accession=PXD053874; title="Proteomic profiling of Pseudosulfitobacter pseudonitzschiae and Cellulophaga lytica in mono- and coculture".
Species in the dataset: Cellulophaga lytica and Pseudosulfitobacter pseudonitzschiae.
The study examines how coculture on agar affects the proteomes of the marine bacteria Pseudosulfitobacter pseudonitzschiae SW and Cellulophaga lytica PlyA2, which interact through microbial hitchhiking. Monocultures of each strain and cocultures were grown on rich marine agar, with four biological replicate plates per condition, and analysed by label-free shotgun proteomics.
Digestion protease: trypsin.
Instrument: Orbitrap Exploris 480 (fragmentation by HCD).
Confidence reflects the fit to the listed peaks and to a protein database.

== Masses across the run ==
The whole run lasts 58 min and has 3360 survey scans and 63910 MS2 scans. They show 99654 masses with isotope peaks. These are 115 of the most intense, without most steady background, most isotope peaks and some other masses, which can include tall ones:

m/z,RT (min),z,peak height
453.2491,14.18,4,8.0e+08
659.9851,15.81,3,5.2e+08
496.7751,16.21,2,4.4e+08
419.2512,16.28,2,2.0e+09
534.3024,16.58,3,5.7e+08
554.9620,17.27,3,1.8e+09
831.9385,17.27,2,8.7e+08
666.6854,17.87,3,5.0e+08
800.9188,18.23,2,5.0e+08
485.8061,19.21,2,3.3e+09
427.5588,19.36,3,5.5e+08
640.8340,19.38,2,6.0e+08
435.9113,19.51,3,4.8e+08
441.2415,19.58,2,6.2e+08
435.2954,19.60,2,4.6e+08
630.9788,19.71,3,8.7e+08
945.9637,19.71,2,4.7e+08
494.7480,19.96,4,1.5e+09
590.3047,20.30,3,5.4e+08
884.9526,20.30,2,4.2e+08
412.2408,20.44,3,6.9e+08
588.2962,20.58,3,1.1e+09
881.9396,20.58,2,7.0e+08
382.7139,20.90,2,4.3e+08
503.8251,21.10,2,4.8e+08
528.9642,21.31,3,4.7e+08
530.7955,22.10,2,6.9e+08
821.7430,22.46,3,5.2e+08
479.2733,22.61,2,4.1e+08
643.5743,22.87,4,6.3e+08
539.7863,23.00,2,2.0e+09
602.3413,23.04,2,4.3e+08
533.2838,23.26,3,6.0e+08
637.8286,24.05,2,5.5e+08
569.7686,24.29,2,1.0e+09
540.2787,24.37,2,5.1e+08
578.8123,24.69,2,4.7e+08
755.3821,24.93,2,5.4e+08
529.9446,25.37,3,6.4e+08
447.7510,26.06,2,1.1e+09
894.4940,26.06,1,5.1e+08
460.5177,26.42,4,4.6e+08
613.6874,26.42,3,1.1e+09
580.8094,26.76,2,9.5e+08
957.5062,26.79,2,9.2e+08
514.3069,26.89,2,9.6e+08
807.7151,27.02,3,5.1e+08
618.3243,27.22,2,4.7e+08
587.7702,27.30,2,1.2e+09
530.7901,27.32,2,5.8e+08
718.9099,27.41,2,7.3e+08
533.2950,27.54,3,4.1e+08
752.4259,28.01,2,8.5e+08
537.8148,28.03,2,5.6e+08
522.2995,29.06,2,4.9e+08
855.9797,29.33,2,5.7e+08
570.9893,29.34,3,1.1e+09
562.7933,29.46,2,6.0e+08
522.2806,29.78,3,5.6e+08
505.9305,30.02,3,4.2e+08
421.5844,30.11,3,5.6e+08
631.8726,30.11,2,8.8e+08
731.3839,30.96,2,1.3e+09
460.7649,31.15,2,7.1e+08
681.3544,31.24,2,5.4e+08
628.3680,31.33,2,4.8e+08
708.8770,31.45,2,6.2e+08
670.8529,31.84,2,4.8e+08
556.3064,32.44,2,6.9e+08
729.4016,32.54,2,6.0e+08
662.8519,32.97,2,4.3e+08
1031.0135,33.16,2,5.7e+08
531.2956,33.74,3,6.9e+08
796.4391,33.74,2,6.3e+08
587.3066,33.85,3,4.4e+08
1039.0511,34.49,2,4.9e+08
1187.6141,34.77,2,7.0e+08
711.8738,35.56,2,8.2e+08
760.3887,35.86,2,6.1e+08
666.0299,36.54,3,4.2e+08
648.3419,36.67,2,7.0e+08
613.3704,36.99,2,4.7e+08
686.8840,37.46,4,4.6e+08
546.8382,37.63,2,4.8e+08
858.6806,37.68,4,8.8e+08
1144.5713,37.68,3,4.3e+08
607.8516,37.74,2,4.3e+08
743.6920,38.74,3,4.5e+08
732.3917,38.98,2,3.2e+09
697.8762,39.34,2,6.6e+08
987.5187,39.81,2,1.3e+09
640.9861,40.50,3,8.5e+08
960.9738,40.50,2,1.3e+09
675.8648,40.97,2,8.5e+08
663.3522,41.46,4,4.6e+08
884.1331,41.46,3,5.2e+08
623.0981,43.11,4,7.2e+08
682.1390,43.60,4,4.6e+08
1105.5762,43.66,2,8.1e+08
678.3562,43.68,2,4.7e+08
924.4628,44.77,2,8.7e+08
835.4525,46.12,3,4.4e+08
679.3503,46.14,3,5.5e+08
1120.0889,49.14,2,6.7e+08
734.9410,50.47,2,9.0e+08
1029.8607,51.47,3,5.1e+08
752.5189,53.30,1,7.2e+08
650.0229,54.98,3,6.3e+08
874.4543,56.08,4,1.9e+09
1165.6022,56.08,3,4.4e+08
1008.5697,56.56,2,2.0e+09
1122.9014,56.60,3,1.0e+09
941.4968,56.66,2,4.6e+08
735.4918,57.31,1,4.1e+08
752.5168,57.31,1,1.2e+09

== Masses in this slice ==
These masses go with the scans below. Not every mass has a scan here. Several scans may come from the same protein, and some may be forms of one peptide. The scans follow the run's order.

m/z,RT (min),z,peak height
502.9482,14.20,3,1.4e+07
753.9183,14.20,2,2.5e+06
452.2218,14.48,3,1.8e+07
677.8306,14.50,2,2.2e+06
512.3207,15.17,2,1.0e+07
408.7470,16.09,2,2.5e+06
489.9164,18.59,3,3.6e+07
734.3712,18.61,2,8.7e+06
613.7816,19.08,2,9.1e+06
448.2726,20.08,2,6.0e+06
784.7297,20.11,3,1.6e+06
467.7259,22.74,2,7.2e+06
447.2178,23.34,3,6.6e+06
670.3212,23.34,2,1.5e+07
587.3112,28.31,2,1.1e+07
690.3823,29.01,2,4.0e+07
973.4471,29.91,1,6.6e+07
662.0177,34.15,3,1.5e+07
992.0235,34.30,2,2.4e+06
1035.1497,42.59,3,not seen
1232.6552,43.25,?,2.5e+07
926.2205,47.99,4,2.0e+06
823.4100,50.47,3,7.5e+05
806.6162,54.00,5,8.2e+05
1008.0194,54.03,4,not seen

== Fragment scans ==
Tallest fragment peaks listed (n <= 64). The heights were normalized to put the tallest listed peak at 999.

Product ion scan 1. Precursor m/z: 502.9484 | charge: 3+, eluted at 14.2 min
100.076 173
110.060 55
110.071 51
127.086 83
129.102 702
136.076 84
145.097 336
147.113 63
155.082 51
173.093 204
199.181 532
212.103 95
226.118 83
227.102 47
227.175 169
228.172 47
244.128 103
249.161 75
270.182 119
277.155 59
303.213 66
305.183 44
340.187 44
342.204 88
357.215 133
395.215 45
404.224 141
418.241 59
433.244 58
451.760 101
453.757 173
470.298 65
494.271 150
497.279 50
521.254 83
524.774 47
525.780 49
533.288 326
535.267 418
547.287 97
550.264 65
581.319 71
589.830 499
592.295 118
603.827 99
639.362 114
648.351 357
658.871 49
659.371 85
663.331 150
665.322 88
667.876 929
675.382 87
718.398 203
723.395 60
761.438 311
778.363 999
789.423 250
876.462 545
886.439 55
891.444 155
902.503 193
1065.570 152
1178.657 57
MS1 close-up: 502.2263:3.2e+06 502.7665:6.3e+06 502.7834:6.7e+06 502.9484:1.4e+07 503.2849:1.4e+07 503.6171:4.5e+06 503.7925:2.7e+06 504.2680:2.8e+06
Candidate: ATGVLYINKEDRK
Probability: 0.99
Other contenders: none in contention
Explained peaks:
147.113: y1
303.213: y2
418.241: y3
547.287: y4
675.382: y5
789.423: y6
395.215: y6++
902.503: y7
451.760: y7++
1065.570: y8
533.288: y8++
1178.657: y9
589.830: y9++
639.362: y10++
667.876: y11++
718.398: y12++
173.093: b2
129.102: y1-H2O
524.774: y8-NH3++
581.319: y9-NH3++
658.871: y11-H2O++
659.371: y11-NH3++
155.082: b2-H2O
212.103: b3-H2O
145.097: a2
497.279: parent-NH3+++
270.182: int. GVL
433.244: int. GVLY
136.076: imm(Y)
Apparently also in the isolation window: LLDAASEASK (2+), giving b2 227.175, y3 305.183, b3 342.204, y5 521.254, y6 592.295, y7 663.331, y8 778.363, y9 891.444

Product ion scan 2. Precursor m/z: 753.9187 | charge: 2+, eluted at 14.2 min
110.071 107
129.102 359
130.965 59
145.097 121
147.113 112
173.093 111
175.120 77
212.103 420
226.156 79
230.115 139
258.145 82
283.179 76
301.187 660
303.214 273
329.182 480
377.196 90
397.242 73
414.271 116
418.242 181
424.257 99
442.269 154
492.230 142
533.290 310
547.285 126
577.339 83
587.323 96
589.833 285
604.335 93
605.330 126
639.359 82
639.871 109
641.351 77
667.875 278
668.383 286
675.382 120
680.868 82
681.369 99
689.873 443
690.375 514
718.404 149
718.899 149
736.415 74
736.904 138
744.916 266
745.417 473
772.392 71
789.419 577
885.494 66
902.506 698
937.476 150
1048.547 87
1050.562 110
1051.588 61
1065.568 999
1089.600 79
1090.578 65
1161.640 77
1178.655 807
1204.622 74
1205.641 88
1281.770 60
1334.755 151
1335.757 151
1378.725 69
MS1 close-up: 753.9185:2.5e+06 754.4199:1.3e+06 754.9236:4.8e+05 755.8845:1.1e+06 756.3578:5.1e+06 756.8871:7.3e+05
The same neutral mass as scan 1, in a different charge state and at about the same time. Shared peaks include scan 1's y6, y7, y8, y8++, y9, y9++, y10++ and y11++.
Candidate: ATGVLYINKEDRK
Probability: 0.99
Other contenders: none in contention
Explained peaks:
147.113: y1
303.214: y2
418.242: y3
547.285: y4
675.382: y5
789.419: y6
902.506: y7
1065.568: y8
533.290: y8++
1178.655: y9
589.833: y9++
639.359: y10++
1334.755: y11
667.875: y11++
173.093: b2
230.115: b3
329.182: b4
442.269: b5
605.330: b6
718.404: b7
1089.600: b10
1204.622: b11
680.868: b12++
129.102: y1-H2O
772.392: y6-NH3
1048.547: y8-NH3
1161.640: y9-NH3
212.103: b3-H2O
424.257: b5-H2O
587.323: b6-H2O
145.097: a2
301.187: a4
414.271: a5
577.339: a6
744.916: parent-H2O++
258.145: int. KE
681.369: b12++ 13C
745.417: parent-H2O++ 13C
1335.757: y11 13C

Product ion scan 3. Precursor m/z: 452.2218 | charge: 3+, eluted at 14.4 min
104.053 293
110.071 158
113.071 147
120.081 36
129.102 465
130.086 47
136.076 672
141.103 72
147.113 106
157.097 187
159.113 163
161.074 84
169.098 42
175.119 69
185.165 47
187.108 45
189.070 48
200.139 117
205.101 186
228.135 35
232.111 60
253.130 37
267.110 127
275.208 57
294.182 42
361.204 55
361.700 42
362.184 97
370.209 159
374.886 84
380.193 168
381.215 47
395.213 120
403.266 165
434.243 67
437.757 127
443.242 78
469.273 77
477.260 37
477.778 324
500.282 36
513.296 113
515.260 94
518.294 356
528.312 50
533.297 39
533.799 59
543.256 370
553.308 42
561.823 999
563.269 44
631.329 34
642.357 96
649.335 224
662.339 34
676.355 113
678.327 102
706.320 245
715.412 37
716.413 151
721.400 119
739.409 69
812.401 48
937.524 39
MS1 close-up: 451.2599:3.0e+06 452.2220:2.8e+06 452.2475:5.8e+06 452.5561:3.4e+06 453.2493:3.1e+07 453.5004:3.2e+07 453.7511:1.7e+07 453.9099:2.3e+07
Candidate: HELYYMDGAKK
Probability: 0.99
Other contenders: none in contention
Explained peaks:
147.113: y1
275.208: y2
403.266: y4
518.294: y5
649.335: y6
812.401: y7
267.110: b2
380.193: b3
543.256: b4
706.320: b5
129.102: y1-H2O
130.086: y1-NH3
500.282: y5-H2O
631.329: y6-H2O
362.184: b3-H2O
515.260: a4
678.327: a5
104.053: imm(M)
110.071: imm(H)
136.076: imm(Y)

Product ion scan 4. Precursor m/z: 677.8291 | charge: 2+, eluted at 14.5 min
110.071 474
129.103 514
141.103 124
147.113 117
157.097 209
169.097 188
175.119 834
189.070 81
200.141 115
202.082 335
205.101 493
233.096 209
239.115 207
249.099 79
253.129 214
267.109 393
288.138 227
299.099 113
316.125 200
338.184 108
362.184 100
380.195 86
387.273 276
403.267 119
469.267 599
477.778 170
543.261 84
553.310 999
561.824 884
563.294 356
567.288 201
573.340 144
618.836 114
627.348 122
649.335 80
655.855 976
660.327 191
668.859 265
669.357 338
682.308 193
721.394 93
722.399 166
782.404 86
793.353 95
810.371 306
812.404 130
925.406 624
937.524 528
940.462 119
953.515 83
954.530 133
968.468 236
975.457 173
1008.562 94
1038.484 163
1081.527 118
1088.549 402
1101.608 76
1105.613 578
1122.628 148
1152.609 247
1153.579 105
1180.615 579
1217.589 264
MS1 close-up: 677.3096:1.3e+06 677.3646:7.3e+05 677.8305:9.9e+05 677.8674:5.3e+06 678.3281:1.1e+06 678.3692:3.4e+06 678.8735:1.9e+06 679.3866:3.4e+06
The same neutral mass as scan 3, at another charge and at about the same time. The peaks in common include that scan's b2, b3, b4, y1, y4, y6 and y7.
Candidate: HELYYMDGAKK
Probability: 0.98
Other contenders: none in contention
Explained peaks:
147.113: y1
403.267: y4
649.335: y6
812.404: y7
975.457: y8
1088.549: y9
1217.589: y10
267.109: b2
380.195: b3
543.261: b4
129.103: y1-H2O
249.099: b2-H2O
362.184: b3-H2O
239.115: a2
110.071: imm(H)

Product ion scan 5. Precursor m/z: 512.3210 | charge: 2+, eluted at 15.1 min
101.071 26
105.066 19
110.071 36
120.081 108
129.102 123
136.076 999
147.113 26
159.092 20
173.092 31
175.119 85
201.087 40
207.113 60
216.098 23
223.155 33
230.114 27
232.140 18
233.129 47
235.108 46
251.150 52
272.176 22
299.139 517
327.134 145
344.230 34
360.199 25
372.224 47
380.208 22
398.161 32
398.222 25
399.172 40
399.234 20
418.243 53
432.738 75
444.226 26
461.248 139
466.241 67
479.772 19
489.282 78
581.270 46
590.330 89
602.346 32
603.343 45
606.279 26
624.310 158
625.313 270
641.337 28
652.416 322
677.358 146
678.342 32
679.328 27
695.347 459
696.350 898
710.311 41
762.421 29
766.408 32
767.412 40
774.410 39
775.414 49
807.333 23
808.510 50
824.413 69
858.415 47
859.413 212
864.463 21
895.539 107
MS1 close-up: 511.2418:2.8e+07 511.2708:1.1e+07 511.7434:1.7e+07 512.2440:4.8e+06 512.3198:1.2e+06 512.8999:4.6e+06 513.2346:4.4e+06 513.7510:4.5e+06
Candidate: KSGVPVIPAR
Probability: 0.90
Other contenders: none in contention
Explained peaks:
175.119: y1
652.416: y6
808.510: y8
895.539: y9
372.224: b4
344.230: a4
Apparently also in the isolation window: YYAYTQGR (2+), giving y2 232.140, b2 327.134, y3 360.199, y4 461.248, y5 624.310, y6 695.347, y7 858.415

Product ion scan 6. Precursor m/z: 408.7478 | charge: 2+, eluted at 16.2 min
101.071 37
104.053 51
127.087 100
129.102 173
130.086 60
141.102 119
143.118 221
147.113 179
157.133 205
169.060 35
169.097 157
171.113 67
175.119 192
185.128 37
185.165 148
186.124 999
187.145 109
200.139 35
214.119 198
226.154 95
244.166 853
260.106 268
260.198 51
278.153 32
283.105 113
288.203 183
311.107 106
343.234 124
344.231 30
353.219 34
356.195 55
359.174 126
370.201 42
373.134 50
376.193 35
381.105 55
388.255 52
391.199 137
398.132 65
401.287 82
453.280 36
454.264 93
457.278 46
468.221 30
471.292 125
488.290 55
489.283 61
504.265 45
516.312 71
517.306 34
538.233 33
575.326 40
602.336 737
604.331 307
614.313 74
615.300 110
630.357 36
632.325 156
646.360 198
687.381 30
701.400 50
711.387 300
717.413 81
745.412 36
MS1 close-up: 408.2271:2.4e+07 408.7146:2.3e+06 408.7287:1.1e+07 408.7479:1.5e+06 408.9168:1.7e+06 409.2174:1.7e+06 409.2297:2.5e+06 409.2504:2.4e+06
Candidate: VLSEAGLK
Probability: 0.90
Other contenders: none in contention
Explained peaks:
147.113: y1
260.198: y2
388.255: y4
517.306: y5
604.331: y6
717.413: y7
129.102: y1-H2O
130.086: y1-NH3
185.165: a2
Apparently also in the isolation window: NVMQVPK (2+), giving b2 214.119, y2 244.166, y3 343.234, y4 471.292, y5 602.336, y6 701.400

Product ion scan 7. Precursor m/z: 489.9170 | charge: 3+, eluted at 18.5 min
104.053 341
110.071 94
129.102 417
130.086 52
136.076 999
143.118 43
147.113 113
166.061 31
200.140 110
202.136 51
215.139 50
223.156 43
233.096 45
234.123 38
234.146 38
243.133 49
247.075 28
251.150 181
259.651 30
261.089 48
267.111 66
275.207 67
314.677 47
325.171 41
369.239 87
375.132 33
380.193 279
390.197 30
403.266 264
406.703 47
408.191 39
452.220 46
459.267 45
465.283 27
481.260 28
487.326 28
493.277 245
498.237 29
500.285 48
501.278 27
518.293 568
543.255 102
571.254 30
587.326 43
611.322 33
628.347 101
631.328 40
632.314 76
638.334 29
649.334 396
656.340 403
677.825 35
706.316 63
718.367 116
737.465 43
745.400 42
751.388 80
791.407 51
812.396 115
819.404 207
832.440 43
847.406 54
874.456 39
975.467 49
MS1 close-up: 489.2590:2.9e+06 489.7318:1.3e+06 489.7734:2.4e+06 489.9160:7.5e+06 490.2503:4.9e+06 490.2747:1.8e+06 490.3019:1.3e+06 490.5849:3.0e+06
Compared with scan 4, this peptide measures about 113.09 Da heavier. Shared peaks include scan 4's y1, y4, y6, y7 and y8. Moved by the same mass: that scan's b2 to 380.193 (b3 here), b3 to 493.277 (b4 here), b4 to 656.340 (b5 here).
Candidate: LHELYYMDGAKK
Probability: 0.99
Other contenders: none in contention
Explained peaks:
147.113: y1
275.207: y2
403.266: y4
202.136: y4++
518.293: y5
259.651: y5++
649.334: y6
325.171: y6++
812.396: y7
406.703: y7++
975.467: y8
677.825: y11++
452.220: y11+++
251.150: b2
380.193: b3
493.277: b4
656.340: b5
819.404: b6
129.102: y1-H2O
130.086: y1-NH3
500.285: y5-H2O
631.328: y6-H2O
632.314: y6-NH3
638.334: b5-H2O
223.156: a2
465.283: a4
628.347: a5
791.407: a6
200.140: int. AK
215.139: int. EL-CO
243.133: int. EL
247.075: int. MD
267.111: int. HE
375.132: int. MDGA
543.255: int. HELY
104.053: imm(M)
110.071: imm(H)
136.076: imm(Y)

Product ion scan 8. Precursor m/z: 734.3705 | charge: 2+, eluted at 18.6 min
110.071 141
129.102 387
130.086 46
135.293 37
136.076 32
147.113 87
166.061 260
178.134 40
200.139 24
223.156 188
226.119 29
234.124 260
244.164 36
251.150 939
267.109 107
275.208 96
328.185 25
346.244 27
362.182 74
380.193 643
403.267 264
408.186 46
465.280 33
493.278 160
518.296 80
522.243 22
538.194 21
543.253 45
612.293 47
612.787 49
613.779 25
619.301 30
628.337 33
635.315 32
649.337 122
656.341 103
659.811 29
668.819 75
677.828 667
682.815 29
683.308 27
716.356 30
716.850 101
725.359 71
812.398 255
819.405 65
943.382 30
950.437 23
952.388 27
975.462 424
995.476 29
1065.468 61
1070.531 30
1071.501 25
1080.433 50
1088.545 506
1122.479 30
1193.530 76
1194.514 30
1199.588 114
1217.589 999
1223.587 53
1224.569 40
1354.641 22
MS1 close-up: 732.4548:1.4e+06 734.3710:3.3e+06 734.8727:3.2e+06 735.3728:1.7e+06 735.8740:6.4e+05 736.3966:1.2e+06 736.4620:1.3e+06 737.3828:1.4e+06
Same neutral mass as scan 7, at another charge and at about the same time. Recurring here: scan 7's y1, y2, y4, y5, y6, y7, y8 and y11++.
Candidate: LHELYYMDGAKK
Probability: 0.99
Other contenders: none in contention
Explained peaks:
147.113: y1
275.208: y2
346.244: y3
403.267: y4
518.296: y5
649.337: y6
812.398: y7
975.462: y8
1088.545: y9
1217.589: y10
1354.641: y11
677.828: y11++
251.150: b2
380.193: b3
493.278: b4
656.341: b5
819.405: b6
950.437: b7
1065.468: b8
1193.530: b10
129.102: y1-H2O
130.086: y1-NH3
1070.531: y9-H2O
1199.588: y10-H2O
668.819: y11-H2O++
362.182: b3-H2O
223.156: a2
465.280: a4
725.359: parent-H2O++
200.139: int. AK
267.109: int. HE
543.253: int. HELY
110.071: imm(H)
136.076: imm(Y)

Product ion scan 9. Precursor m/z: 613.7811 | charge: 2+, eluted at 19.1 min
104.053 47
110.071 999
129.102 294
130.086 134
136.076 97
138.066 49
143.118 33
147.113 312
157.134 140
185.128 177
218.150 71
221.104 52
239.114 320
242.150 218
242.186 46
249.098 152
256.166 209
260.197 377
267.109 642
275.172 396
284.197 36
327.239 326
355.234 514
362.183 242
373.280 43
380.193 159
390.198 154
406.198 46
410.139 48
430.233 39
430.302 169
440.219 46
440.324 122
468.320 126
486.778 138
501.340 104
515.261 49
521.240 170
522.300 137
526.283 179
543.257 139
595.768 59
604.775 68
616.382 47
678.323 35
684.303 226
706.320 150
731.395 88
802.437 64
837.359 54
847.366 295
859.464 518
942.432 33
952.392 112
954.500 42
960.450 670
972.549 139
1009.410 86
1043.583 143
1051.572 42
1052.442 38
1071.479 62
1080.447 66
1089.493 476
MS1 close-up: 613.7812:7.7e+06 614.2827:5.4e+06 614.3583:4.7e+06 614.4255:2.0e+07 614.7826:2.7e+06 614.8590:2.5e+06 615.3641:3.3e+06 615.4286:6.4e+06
Compared with scan 3, the neutral mass is about 128.10 Da lighter. Shared peaks include scan 3's b2, b3, b4, b5 and y1. Moved by the same mass: scan 3's y4 to 275.172 (y3 here), y5 to 390.198 (y4 here), y6 to 521.240 (y5 here), y7 to 684.303 (y6 here).
Candidate: HELYYMDGAK
Probability: 0.99
Other contenders: none in contention
Explained peaks:
147.113: y1
218.150: y2
275.172: y3
390.198: y4
521.240: y5
684.303: y6
847.366: y7
960.450: y8
1089.493: y9
267.109: b2
380.193: b3
543.257: b4
706.320: b5
837.359: b6
952.392: b7
1009.410: b8
1080.447: b9
129.102: y1-H2O
130.086: y1-NH3
942.432: y8-H2O
1071.479: y9-H2O
249.098: b2-H2O
362.183: b3-H2O
239.114: a2
515.261: a4
678.323: a5
604.775: parent-H2O++
406.198: int. ELY
410.139: int. YMD
440.219: int. LYY
104.053: imm(M)
110.071: imm(H)
136.076: imm(Y)

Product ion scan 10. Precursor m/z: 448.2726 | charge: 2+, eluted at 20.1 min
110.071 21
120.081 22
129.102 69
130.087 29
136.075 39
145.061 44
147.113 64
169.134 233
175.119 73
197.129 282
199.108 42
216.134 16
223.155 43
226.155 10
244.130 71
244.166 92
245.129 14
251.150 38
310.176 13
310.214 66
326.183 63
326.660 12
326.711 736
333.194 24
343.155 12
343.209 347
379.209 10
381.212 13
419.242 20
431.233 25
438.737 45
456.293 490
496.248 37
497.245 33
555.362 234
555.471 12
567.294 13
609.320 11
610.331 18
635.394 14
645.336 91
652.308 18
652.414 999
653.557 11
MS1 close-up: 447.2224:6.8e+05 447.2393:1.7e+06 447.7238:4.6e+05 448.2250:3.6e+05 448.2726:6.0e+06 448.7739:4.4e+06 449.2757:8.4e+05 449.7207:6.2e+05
Relative to scan 5, the neutral mass is about 128.10 Da lighter. Recurring here: that scan's y1 and y6. Shifted by that mass: that scan's b4 to 244.130 (b3 here).
Candidate: SGVPVIPAR
Probability: 0.99
Other contenders: none in contention
Explained peaks:
175.119: y1
343.209: y3
456.293: y4
555.362: y5
652.414: y6
326.711: y6++
145.061: b2
244.130: b3
326.183: y3-NH3
635.394: y6-NH3
216.134: a3
169.134: int. VP-CO
197.129: int. VP
310.214: int. PVI

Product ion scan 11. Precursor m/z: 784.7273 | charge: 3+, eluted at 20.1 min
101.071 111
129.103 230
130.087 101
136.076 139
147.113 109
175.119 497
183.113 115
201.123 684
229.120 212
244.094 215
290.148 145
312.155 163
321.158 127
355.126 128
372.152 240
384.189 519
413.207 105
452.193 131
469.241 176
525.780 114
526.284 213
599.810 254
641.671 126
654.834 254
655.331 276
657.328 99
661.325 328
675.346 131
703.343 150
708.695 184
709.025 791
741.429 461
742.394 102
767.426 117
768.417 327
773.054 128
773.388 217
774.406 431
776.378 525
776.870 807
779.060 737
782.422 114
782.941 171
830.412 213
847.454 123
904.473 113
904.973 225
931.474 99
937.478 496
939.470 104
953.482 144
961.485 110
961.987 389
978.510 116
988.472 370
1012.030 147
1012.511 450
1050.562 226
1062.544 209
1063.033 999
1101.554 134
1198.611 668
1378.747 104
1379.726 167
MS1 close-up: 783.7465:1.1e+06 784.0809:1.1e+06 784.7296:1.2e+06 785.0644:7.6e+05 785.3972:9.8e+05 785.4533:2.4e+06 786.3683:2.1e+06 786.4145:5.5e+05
Candidate: EVTTNDEGKATGVLYINKEDR
Probability: 0.99
Other contenders: none in contention
Explained peaks:
175.119: y1
290.148: y2
661.325: y5
774.406: y6
937.478: y7
469.241: y7++
1050.562: y8
525.780: y8++
1378.747: y12
782.422: y14++
904.473: y16++
961.485: y17++
1062.544: y19++
708.695: y19+++
229.120: b2
312.155: b3-H2O
413.207: b4-H2O
201.123: a2
779.060: parent-NH3+++
136.076: imm(Y)
904.973: y16++ 13C

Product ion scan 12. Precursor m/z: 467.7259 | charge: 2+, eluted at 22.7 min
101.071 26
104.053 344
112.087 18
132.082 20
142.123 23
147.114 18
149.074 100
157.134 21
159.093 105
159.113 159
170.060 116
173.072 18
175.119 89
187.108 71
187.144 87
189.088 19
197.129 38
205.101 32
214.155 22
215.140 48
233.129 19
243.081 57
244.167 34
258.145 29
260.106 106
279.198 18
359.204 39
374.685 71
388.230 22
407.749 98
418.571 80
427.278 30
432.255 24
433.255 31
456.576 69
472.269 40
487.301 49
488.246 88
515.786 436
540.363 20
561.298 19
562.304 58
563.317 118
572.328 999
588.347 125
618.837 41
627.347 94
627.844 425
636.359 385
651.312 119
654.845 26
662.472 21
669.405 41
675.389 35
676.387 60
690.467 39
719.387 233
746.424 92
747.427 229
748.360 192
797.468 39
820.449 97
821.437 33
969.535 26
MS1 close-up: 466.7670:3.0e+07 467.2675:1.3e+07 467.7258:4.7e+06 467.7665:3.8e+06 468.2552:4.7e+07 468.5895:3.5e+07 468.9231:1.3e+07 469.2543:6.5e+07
Candidate: WPYESPR
Probability: 0.90
Other contenders: none in contention
Explained peaks:
175.119: y1
359.204: y3
488.246: y4
651.312: y5
748.360: y6
374.685: y6++
112.087: imm(R-NH3)
159.093: imm(W)

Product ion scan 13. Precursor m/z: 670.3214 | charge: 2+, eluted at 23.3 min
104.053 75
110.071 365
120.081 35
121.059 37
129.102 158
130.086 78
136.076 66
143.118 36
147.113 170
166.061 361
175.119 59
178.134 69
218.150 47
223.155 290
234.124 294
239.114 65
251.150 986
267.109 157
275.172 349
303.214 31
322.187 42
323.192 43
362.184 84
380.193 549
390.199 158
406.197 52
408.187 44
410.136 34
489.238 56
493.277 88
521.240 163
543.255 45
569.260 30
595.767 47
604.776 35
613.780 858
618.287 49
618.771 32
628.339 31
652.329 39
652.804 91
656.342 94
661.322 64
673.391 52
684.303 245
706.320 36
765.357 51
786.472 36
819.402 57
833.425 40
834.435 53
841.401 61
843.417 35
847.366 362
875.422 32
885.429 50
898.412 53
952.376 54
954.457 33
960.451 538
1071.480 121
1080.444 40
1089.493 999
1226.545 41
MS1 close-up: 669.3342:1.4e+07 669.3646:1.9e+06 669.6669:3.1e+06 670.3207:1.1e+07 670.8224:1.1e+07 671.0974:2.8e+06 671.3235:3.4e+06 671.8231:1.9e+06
Relative to scan 9, the neutral mass is about 113.08 Da heavier. The peaks in common include scan 9's y2, y3, y4, y5, y6, y7, y8 and y9. Shifted by that mass: that scan's b2 to 380.193 (b3 here), b3 to 493.277 (b4 here), b4 to 656.342 (b5 here), b5 to 819.402 (b6 here).
Candidate: LHELYYMDGAK
Probability: 0.99
Other contenders: none in contention
Explained peaks:
147.113: y1
218.150: y2
275.172: y3
390.199: y4
521.240: y5
684.303: y6
847.366: y7
960.451: y8
1089.493: y9
1226.545: y10
613.780: y10++
251.150: b2
380.193: b3
493.277: b4
656.342: b5
819.402: b6
129.102: y1-H2O
130.086: y1-NH3
1071.480: y9-H2O
604.776: y10-H2O++
362.184: b3-H2O
223.155: a2
661.322: parent-H2O++
239.114: int. HE-CO
267.109: int. HE
406.197: int. ELY
410.136: int. YMD
543.255: int. HELY
569.260: int. ELYY
104.053: imm(M)
110.071: imm(H)
136.076: imm(Y)

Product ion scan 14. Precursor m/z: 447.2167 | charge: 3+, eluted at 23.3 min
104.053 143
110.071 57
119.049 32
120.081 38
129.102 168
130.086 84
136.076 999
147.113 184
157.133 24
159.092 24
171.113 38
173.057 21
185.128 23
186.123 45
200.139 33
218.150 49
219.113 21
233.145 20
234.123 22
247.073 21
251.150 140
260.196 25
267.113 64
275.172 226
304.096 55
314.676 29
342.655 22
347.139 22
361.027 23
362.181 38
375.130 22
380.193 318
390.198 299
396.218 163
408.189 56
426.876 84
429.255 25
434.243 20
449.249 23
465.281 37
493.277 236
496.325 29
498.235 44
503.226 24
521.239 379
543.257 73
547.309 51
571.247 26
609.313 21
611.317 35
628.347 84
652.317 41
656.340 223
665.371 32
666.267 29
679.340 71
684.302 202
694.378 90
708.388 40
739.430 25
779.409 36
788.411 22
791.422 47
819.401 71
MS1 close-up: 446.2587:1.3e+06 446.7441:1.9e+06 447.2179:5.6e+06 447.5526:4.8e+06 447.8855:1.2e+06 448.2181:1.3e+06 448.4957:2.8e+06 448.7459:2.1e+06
The same neutral mass as scan 13, at another charge and at about the same time. The peaks in common include scan 13's b5, b6, y1, y2, y3, y4, y5 and y6.
Candidate: LHELYYMDGAK
Probability: 0.99
Other contenders: none in contention
Explained peaks:
147.113: y1
218.150: y2
275.172: y3
390.198: y4
521.239: y5
684.302: y6
342.655: y6++
251.150: b2
380.193: b3
493.277: b4
656.340: b5
819.401: b6
129.102: y1-H2O
130.086: y1-NH3
200.139: y2-H2O
503.226: y5-H2O
362.181: b3-H2O
465.281: a4
628.347: a5
173.057: int. DG
247.073: int. MD
304.096: int. MDG
375.130: int. MDGA
543.257: int. HELY
104.053: imm(M)
110.071: imm(H)
136.076: imm(Y)

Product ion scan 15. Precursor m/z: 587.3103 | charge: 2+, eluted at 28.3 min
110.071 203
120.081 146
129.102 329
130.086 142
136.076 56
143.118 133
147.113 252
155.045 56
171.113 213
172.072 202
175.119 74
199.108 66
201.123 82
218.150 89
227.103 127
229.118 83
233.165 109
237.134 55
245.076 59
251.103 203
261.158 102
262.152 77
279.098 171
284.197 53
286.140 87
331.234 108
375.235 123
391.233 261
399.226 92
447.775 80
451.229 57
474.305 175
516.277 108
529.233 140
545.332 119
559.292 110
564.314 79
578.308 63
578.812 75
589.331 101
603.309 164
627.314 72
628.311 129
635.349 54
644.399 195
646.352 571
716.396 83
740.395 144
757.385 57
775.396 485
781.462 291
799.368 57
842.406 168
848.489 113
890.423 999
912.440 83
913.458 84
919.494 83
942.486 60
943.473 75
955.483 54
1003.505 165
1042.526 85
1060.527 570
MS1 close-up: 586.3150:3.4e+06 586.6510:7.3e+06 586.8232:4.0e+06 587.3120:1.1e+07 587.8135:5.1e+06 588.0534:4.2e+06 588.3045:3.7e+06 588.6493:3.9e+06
Candidate: LGLDEGDVLSR
Probability: 0.99
Other contenders: none in contention
Explained peaks:
175.119: y1
262.152: y2
375.235: y3
474.305: y4
589.331: y5
646.352: y6
775.396: y7
890.423: y8
1003.505: y9
1060.527: y10
171.113: b2
284.197: b3
399.226: b4
757.385: y7-H2O
1042.526: y10-H2O
143.118: a2
578.308: parent-H2O++
201.123: int. LS
229.118: int. LD
245.076: int. DE
286.140: int. GLD
578.812: parent-H2O++ 13C

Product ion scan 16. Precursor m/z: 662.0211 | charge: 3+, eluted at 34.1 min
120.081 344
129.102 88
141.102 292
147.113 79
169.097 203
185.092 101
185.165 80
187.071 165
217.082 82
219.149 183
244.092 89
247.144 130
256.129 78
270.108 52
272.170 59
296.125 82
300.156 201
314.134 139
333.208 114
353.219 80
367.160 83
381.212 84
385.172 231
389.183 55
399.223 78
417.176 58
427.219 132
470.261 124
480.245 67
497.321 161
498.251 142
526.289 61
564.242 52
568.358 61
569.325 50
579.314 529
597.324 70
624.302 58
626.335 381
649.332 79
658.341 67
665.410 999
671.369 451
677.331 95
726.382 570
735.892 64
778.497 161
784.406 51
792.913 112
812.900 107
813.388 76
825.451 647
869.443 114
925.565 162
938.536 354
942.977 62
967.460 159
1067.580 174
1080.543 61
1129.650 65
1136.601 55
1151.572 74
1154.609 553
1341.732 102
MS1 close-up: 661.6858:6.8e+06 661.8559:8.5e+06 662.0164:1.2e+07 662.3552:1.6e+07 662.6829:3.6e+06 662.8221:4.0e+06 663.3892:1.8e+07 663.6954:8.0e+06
Candidate: EGLVNEPDGFFLPAPKPR as its M+1 isotope
Probability: 0.99
Other contenders: none in contention
Explained peaks:
272.170: y2
497.321: y4
568.358: y5
665.410: y6
333.208: y6++
778.497: y7
925.565: y8
1129.650: y10
1341.732: y12
671.369: y12++
735.892: y13++
792.913: y14++
187.071: b2
300.156: b3
399.223: b4
784.406: y14-NH3++
381.212: b4-H2O
624.302: b6-H2O
270.108: int. PDG
417.176: int. PDGF
564.242: int. PDGFF
677.331: int. PDGFFL
120.081: imm(F)

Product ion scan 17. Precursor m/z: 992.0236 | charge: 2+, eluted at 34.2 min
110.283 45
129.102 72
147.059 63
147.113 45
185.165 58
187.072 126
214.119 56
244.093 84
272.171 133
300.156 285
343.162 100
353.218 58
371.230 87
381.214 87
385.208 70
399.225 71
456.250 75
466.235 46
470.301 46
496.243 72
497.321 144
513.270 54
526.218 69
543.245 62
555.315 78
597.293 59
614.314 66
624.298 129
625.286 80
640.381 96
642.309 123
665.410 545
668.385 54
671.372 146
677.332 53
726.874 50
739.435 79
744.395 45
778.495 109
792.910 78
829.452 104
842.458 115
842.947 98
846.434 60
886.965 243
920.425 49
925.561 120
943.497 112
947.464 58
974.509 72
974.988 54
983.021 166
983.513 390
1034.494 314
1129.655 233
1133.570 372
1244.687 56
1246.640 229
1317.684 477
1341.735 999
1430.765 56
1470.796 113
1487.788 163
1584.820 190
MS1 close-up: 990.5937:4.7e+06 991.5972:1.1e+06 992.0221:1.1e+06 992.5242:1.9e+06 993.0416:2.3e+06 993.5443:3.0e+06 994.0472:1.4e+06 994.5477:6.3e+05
Candidate: EGLVNEPDGFFLPAPKPR
Probability: 0.99
Other contenders: none in contention
Explained peaks:
272.171: y2
497.321: y4
665.410: y6
778.495: y7
925.561: y8
1129.655: y10
1244.687: y11
1341.735: y12
671.372: y12++
1584.820: y14
792.910: y14++
187.072: b2
300.156: b3
399.225: b4
513.270: b5
642.309: b6
381.214: b4-H2O
496.243: b5-NH3
624.298: b6-H2O
625.286: b6-NH3
371.230: a4
614.314: a6
983.021: parent-H2O++
983.513: parent-NH3++
214.119: int. VN
244.093: int. NE
343.162: int. VNE
456.250: int. LVNE
677.332: int. PDGFFL
Apparently also in the isolation window: VLNGLGIAIVSTSHGVMTSK (2+), giving y1 147.113, y4 466.235, y9 947.464, y10 1034.494, y11 1133.570, y13 1317.684, y14 1430.765, y15 1487.788

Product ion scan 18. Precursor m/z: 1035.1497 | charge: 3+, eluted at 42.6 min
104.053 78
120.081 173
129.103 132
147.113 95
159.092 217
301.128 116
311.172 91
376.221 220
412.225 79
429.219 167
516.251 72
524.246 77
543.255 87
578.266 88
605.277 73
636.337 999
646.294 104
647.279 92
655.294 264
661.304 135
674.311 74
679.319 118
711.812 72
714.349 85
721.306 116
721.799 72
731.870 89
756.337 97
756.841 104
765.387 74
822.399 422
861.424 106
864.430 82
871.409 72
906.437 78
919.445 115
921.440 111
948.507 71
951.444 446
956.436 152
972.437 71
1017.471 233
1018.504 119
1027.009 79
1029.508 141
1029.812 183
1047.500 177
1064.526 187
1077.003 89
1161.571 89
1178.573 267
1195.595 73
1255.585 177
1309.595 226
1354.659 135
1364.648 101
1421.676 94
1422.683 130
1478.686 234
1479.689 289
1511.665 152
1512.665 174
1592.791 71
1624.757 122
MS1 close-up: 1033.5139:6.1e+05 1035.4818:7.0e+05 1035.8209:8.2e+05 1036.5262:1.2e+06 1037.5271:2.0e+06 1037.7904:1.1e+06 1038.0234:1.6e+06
Candidate: GANTVRDFGEFDMALGGWNIEGEPYTQK as its M+1 isotope
Probability: 0.99
Other contenders: none in contention
Explained peaks:
147.113: y1
376.221: y3
636.337: y5
765.387: y6
822.399: y7
951.444: y8
1064.526: y9
1178.573: y10
1364.648: y11
1421.676: y12
1478.686: y13
714.349: b7
861.424: b8
1047.500: b10
524.246: b10++
1309.595: b12
655.294: b12++
1511.665: b14
756.337: b14++
1624.757: b15
129.103: y1-H2O
674.311: y11-NH3++
646.294: b12-H2O++
711.812: b13-H2O++
301.128: int. WN
543.255: int. WNIE
104.053: imm(M)
120.081: imm(F)
159.092: imm(W)
756.841: b14++ 13C
1422.683: y12 13C
1479.689: y13 13C
1512.665: b14 13C

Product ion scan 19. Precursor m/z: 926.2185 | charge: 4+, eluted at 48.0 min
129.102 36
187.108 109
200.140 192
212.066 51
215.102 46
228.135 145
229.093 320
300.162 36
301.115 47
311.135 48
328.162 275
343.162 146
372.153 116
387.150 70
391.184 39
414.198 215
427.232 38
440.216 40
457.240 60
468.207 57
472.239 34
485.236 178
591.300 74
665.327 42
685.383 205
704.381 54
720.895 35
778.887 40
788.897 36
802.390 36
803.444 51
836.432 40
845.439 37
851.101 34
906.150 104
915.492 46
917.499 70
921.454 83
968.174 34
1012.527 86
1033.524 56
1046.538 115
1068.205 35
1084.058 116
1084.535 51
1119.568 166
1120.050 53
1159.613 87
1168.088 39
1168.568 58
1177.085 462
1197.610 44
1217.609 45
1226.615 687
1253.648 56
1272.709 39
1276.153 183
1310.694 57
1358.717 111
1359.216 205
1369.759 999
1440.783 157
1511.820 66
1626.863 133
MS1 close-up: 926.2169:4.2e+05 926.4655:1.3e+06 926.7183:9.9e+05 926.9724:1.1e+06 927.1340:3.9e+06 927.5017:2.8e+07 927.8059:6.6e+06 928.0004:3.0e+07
Candidate: DVDGLGENWPIGYDDVKPYYDKVDKLIGVFGSK
Probability: 0.60
Other contenders: none in contention
Explained peaks:
1253.648: y22++
1358.717: y24++
906.150: y24+++
968.174: y25+++
1068.205: y28+++
215.102: b2
387.150: b4
129.102: y1-H2O
187.108: a2
1359.216: y24++ 13C

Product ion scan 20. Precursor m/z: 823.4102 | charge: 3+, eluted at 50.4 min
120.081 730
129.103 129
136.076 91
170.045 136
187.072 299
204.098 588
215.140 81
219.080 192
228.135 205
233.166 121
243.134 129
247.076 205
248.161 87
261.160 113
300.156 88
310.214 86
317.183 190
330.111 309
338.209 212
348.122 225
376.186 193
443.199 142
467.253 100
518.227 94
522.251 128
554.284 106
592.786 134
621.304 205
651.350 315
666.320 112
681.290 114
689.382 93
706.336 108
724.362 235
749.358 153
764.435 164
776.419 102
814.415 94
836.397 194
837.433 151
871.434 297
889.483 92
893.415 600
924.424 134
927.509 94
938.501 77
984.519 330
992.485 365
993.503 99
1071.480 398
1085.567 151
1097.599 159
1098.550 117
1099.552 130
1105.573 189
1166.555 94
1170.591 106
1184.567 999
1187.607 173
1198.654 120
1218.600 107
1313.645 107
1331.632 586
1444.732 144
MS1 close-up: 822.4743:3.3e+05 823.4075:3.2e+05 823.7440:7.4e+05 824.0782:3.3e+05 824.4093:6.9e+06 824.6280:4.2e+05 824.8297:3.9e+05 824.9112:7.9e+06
Candidate: [Gln->pyro-Glu]-QIIESSTMYDVIIVGSGAGGGMATK
Probability: 0.90
Other contenders: none in contention
Explained peaks:
248.161: y2
621.304: y7
749.358: y9
836.397: y10
893.415: y11
992.485: y12
1105.573: y13
338.209: b3
467.253: b4
554.284: b5
129.103: y1-H2O
1170.591: y24-NH3++
724.362: b7-H2O
310.214: a3
136.076: imm(Y)

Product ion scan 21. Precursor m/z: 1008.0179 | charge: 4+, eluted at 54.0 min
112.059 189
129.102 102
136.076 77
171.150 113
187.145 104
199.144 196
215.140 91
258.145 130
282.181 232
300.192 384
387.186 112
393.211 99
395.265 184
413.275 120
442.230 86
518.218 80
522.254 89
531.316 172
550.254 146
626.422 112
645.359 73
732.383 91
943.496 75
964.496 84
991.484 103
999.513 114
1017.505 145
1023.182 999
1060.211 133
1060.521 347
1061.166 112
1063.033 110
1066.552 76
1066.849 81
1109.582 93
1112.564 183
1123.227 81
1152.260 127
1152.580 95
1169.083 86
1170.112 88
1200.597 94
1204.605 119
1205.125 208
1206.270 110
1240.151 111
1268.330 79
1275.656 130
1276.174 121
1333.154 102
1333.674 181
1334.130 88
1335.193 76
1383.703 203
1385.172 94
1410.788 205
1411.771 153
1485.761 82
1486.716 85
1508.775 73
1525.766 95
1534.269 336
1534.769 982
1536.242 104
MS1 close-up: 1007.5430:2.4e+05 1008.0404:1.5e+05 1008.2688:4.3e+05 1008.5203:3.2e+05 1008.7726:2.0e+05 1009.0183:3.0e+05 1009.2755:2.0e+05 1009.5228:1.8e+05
Candidate: VVTIYSGLEPGFTDAAAIVDEIQKEMEDYKGKPSTVK
Probability: 0.90
Other contenders: none in contention
Explained peaks:
531.316: y5
282.181: y8+++
1063.033: y18++
1112.564: y19++
1169.083: y20++
1204.605: y21++
1240.151: y22++
1275.656: y23++
1333.154: y24++
1383.703: y25++
1485.761: y27++
1534.269: y28++
1023.182: y28+++
1206.270: y33+++
199.144: b2
300.192: b3
413.275: b4
129.102: y1-H2O
1525.766: y28-NH3++
395.265: b4-H2O
645.359: b6-H2O
171.150: a2
187.145: int. TI-CO
215.140: int. TI
258.145: int. KE
387.186: int. SGLE
136.076: imm(Y)
1534.769: y28++ 13C

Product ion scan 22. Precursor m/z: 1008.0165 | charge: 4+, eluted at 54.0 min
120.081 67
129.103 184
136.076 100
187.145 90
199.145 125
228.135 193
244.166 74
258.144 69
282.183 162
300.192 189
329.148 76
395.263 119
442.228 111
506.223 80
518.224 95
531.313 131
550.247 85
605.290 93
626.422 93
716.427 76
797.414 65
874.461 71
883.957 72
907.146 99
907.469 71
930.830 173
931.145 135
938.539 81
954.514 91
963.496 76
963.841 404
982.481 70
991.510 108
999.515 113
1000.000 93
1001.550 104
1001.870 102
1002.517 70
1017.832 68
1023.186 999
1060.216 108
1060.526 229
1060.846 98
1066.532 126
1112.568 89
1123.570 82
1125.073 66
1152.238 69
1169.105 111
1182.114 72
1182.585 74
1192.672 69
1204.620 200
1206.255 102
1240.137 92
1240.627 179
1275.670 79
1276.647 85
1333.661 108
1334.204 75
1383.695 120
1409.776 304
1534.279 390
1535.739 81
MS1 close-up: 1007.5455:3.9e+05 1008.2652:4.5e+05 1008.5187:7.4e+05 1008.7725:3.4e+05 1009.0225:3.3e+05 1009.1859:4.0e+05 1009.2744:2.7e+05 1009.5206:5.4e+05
Same precursor as scan 21 and at about the same time. Recurring here: that scan's y20++, y21++, y22++, y23++, y25++, y28++, y28+++ and y33+++.
Candidate: VVTIYSGLEPGFTDAAAIVDEIQKEMEDYKGKPSTVK
Probability: 0.90
Other contenders: none in contention
Explained peaks:
531.313: y5
716.427: y7
282.183: y8+++
1112.568: y19++
1169.105: y20++
1204.620: y21++
1240.137: y22++
1275.670: y23++
1383.695: y25++
1534.279: y28++
1023.186: y28+++
1206.255: y33+++
199.145: b2
300.192: b3
129.103: y1-H2O
395.263: b4-H2O
258.144: int. SGL
329.148: int. DAAA
518.224: int. PGFTD
120.081: imm(F)
136.076: imm(Y)

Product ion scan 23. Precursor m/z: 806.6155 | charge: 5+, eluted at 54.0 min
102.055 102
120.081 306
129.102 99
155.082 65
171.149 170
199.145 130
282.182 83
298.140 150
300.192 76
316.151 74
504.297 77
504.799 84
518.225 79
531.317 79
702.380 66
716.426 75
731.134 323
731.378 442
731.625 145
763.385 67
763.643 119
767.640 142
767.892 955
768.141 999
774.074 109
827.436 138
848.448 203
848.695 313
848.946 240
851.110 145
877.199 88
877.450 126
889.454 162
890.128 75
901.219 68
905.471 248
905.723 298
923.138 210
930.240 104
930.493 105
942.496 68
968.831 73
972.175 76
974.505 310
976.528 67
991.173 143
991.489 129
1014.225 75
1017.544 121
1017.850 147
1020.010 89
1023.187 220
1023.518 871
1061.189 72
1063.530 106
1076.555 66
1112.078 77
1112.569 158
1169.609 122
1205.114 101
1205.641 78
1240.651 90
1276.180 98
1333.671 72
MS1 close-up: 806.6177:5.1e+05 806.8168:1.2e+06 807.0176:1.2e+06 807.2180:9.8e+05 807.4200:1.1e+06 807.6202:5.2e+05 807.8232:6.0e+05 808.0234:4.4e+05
Same neutral mass as scan 21, at another charge and at about the same time. The peaks in common include that scan's b2, b3, y5, y8+++, y19++ and y28+++.
Candidate: VVTIYSGLEPGFTDAAAIVDEIQKEMEDYKGKPSTVK
Probability: 0.60
Other contenders: none in contention
Explained peaks:
531.317: y5
716.426: y7
282.182: y8+++
504.297: y9++
1112.569: y19++
1023.187: y28+++
199.145: b2
300.192: b3
129.102: y1-H2O
702.380: b7-H2O
171.149: a2
102.055: imm(E)
120.081: imm(F)
504.799: y9++ 13C

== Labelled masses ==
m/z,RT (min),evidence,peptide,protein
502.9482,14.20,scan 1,ATGVLYINKEDRK,Fumarate reductase/succinate dehydrogenase flavoprotein domain protein (F0RIR1)
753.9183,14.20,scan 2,ATGVLYINKEDRK,Fumarate reductase/succinate dehydrogenase flavoprotein domain protein (F0RIR1)
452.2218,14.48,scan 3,HELYYMDGAKK,Fumarate reductase/succinate dehydrogenase flavoprotein domain protein (F0RIR1)
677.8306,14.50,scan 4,HELYYMDGAKK,Fumarate reductase/succinate dehydrogenase flavoprotein domain protein (F0RIR1)
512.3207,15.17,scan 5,KSGVPVIPAR,Fumarate reductase/succinate dehydrogenase flavoprotein domain protein (F0RIR1)
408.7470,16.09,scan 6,VLSEAGLK,Fumarate reductase/succinate dehydrogenase flavoprotein domain protein (F0RIR1)
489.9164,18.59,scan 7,LHELYYMDGAKK,Fumarate reductase/succinate dehydrogenase flavoprotein domain protein (F0RIR1)
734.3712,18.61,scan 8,LHELYYMDGAKK,Fumarate reductase/succinate dehydrogenase flavoprotein domain protein (F0RIR1)
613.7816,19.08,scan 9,HELYYMDGAK,Fumarate reductase/succinate dehydrogenase flavoprotein domain protein (F0RIR1)
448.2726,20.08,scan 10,SGVPVIPAR,Fumarate reductase/succinate dehydrogenase flavoprotein domain protein (F0RIR1)
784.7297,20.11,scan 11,EVTTNDEGKATGVLYINKEDR,Fumarate reductase/succinate dehydrogenase flavoprotein domain protein (F0RIR1)
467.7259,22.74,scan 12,WPYESPR,Fumarate reductase/succinate dehydrogenase flavoprotein domain protein (F0RIR1)
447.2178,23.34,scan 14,LHELYYMDGAK,Fumarate reductase/succinate dehydrogenase flavoprotein domain protein (F0RIR1)
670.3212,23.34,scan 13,LHELYYMDGAK,Fumarate reductase/succinate dehydrogenase flavoprotein domain protein (F0RIR1)
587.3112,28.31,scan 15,LGLDEGDVLSR,Acriflavin resistance protein (F0RAU6)
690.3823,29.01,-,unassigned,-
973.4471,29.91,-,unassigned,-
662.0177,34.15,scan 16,EGLVNEPDGFFLPAPKPR as its M+1 isotope,Fumarate reductase/succinate dehydrogenase flavoprotein domain protein (F0RIR1)
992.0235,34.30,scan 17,EGLVNEPDGFFLPAPKPR,Fumarate reductase/succinate dehydrogenase flavoprotein domain protein (F0RIR1)
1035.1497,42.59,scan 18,GANTVRDFGEFDMALGGWNIEGEPYTQK as its M+1 isotope,Fumarate reductase/succinate dehydrogenase flavoprotein domain protein (F0RIR1)
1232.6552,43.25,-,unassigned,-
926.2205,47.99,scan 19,DVDGLGENWPIGYDDVKPYYDKVDKLIGVFGSK (uncertain),"Fumarate reductase/succinate dehydrogenase flavoprotein domain protein (F0RIR1), if the peptide is right"
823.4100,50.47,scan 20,[Gln->pyro-Glu]-QIIESSTMYDVIIVGSGAGGGMATK,Fumarate reductase/succinate dehydrogenase flavoprotein domain protein (F0RIR1)
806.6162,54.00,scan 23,VVTIYSGLEPGFTDAAAIVDEIQKEMEDYKGKPSTVK (uncertain),"Acriflavin resistance protein (F0RAU6), if the peptide is right"
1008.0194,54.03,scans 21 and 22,VVTIYSGLEPGFTDAAAIVDEIQKEMEDYKGKPSTVK,Acriflavin resistance protein (F0RAU6)

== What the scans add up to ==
- Scans 1, 2, 3, 4, 5, 6, 7, 8, 9, 10, 11, 12, 13, 14, 16, 17, 18 and 20: 13 peptides of Fumarate reductase/succinate dehydrogenase flavoprotein domain protein (Celly_2588, F0RIR1). These scans cover residues 2-34, 57-63, 65-92, 161-199 and 257-278 of its 572 residues. Scan 19 may belong here too.
- Scans 15, 21 and 22: 2 peptides of Acriflavin resistance protein (Celly_1678, F0RAU6). These scans cover residues 900-936 and 1041-1051 of its 1160 residues. Scan 23 may belong here too.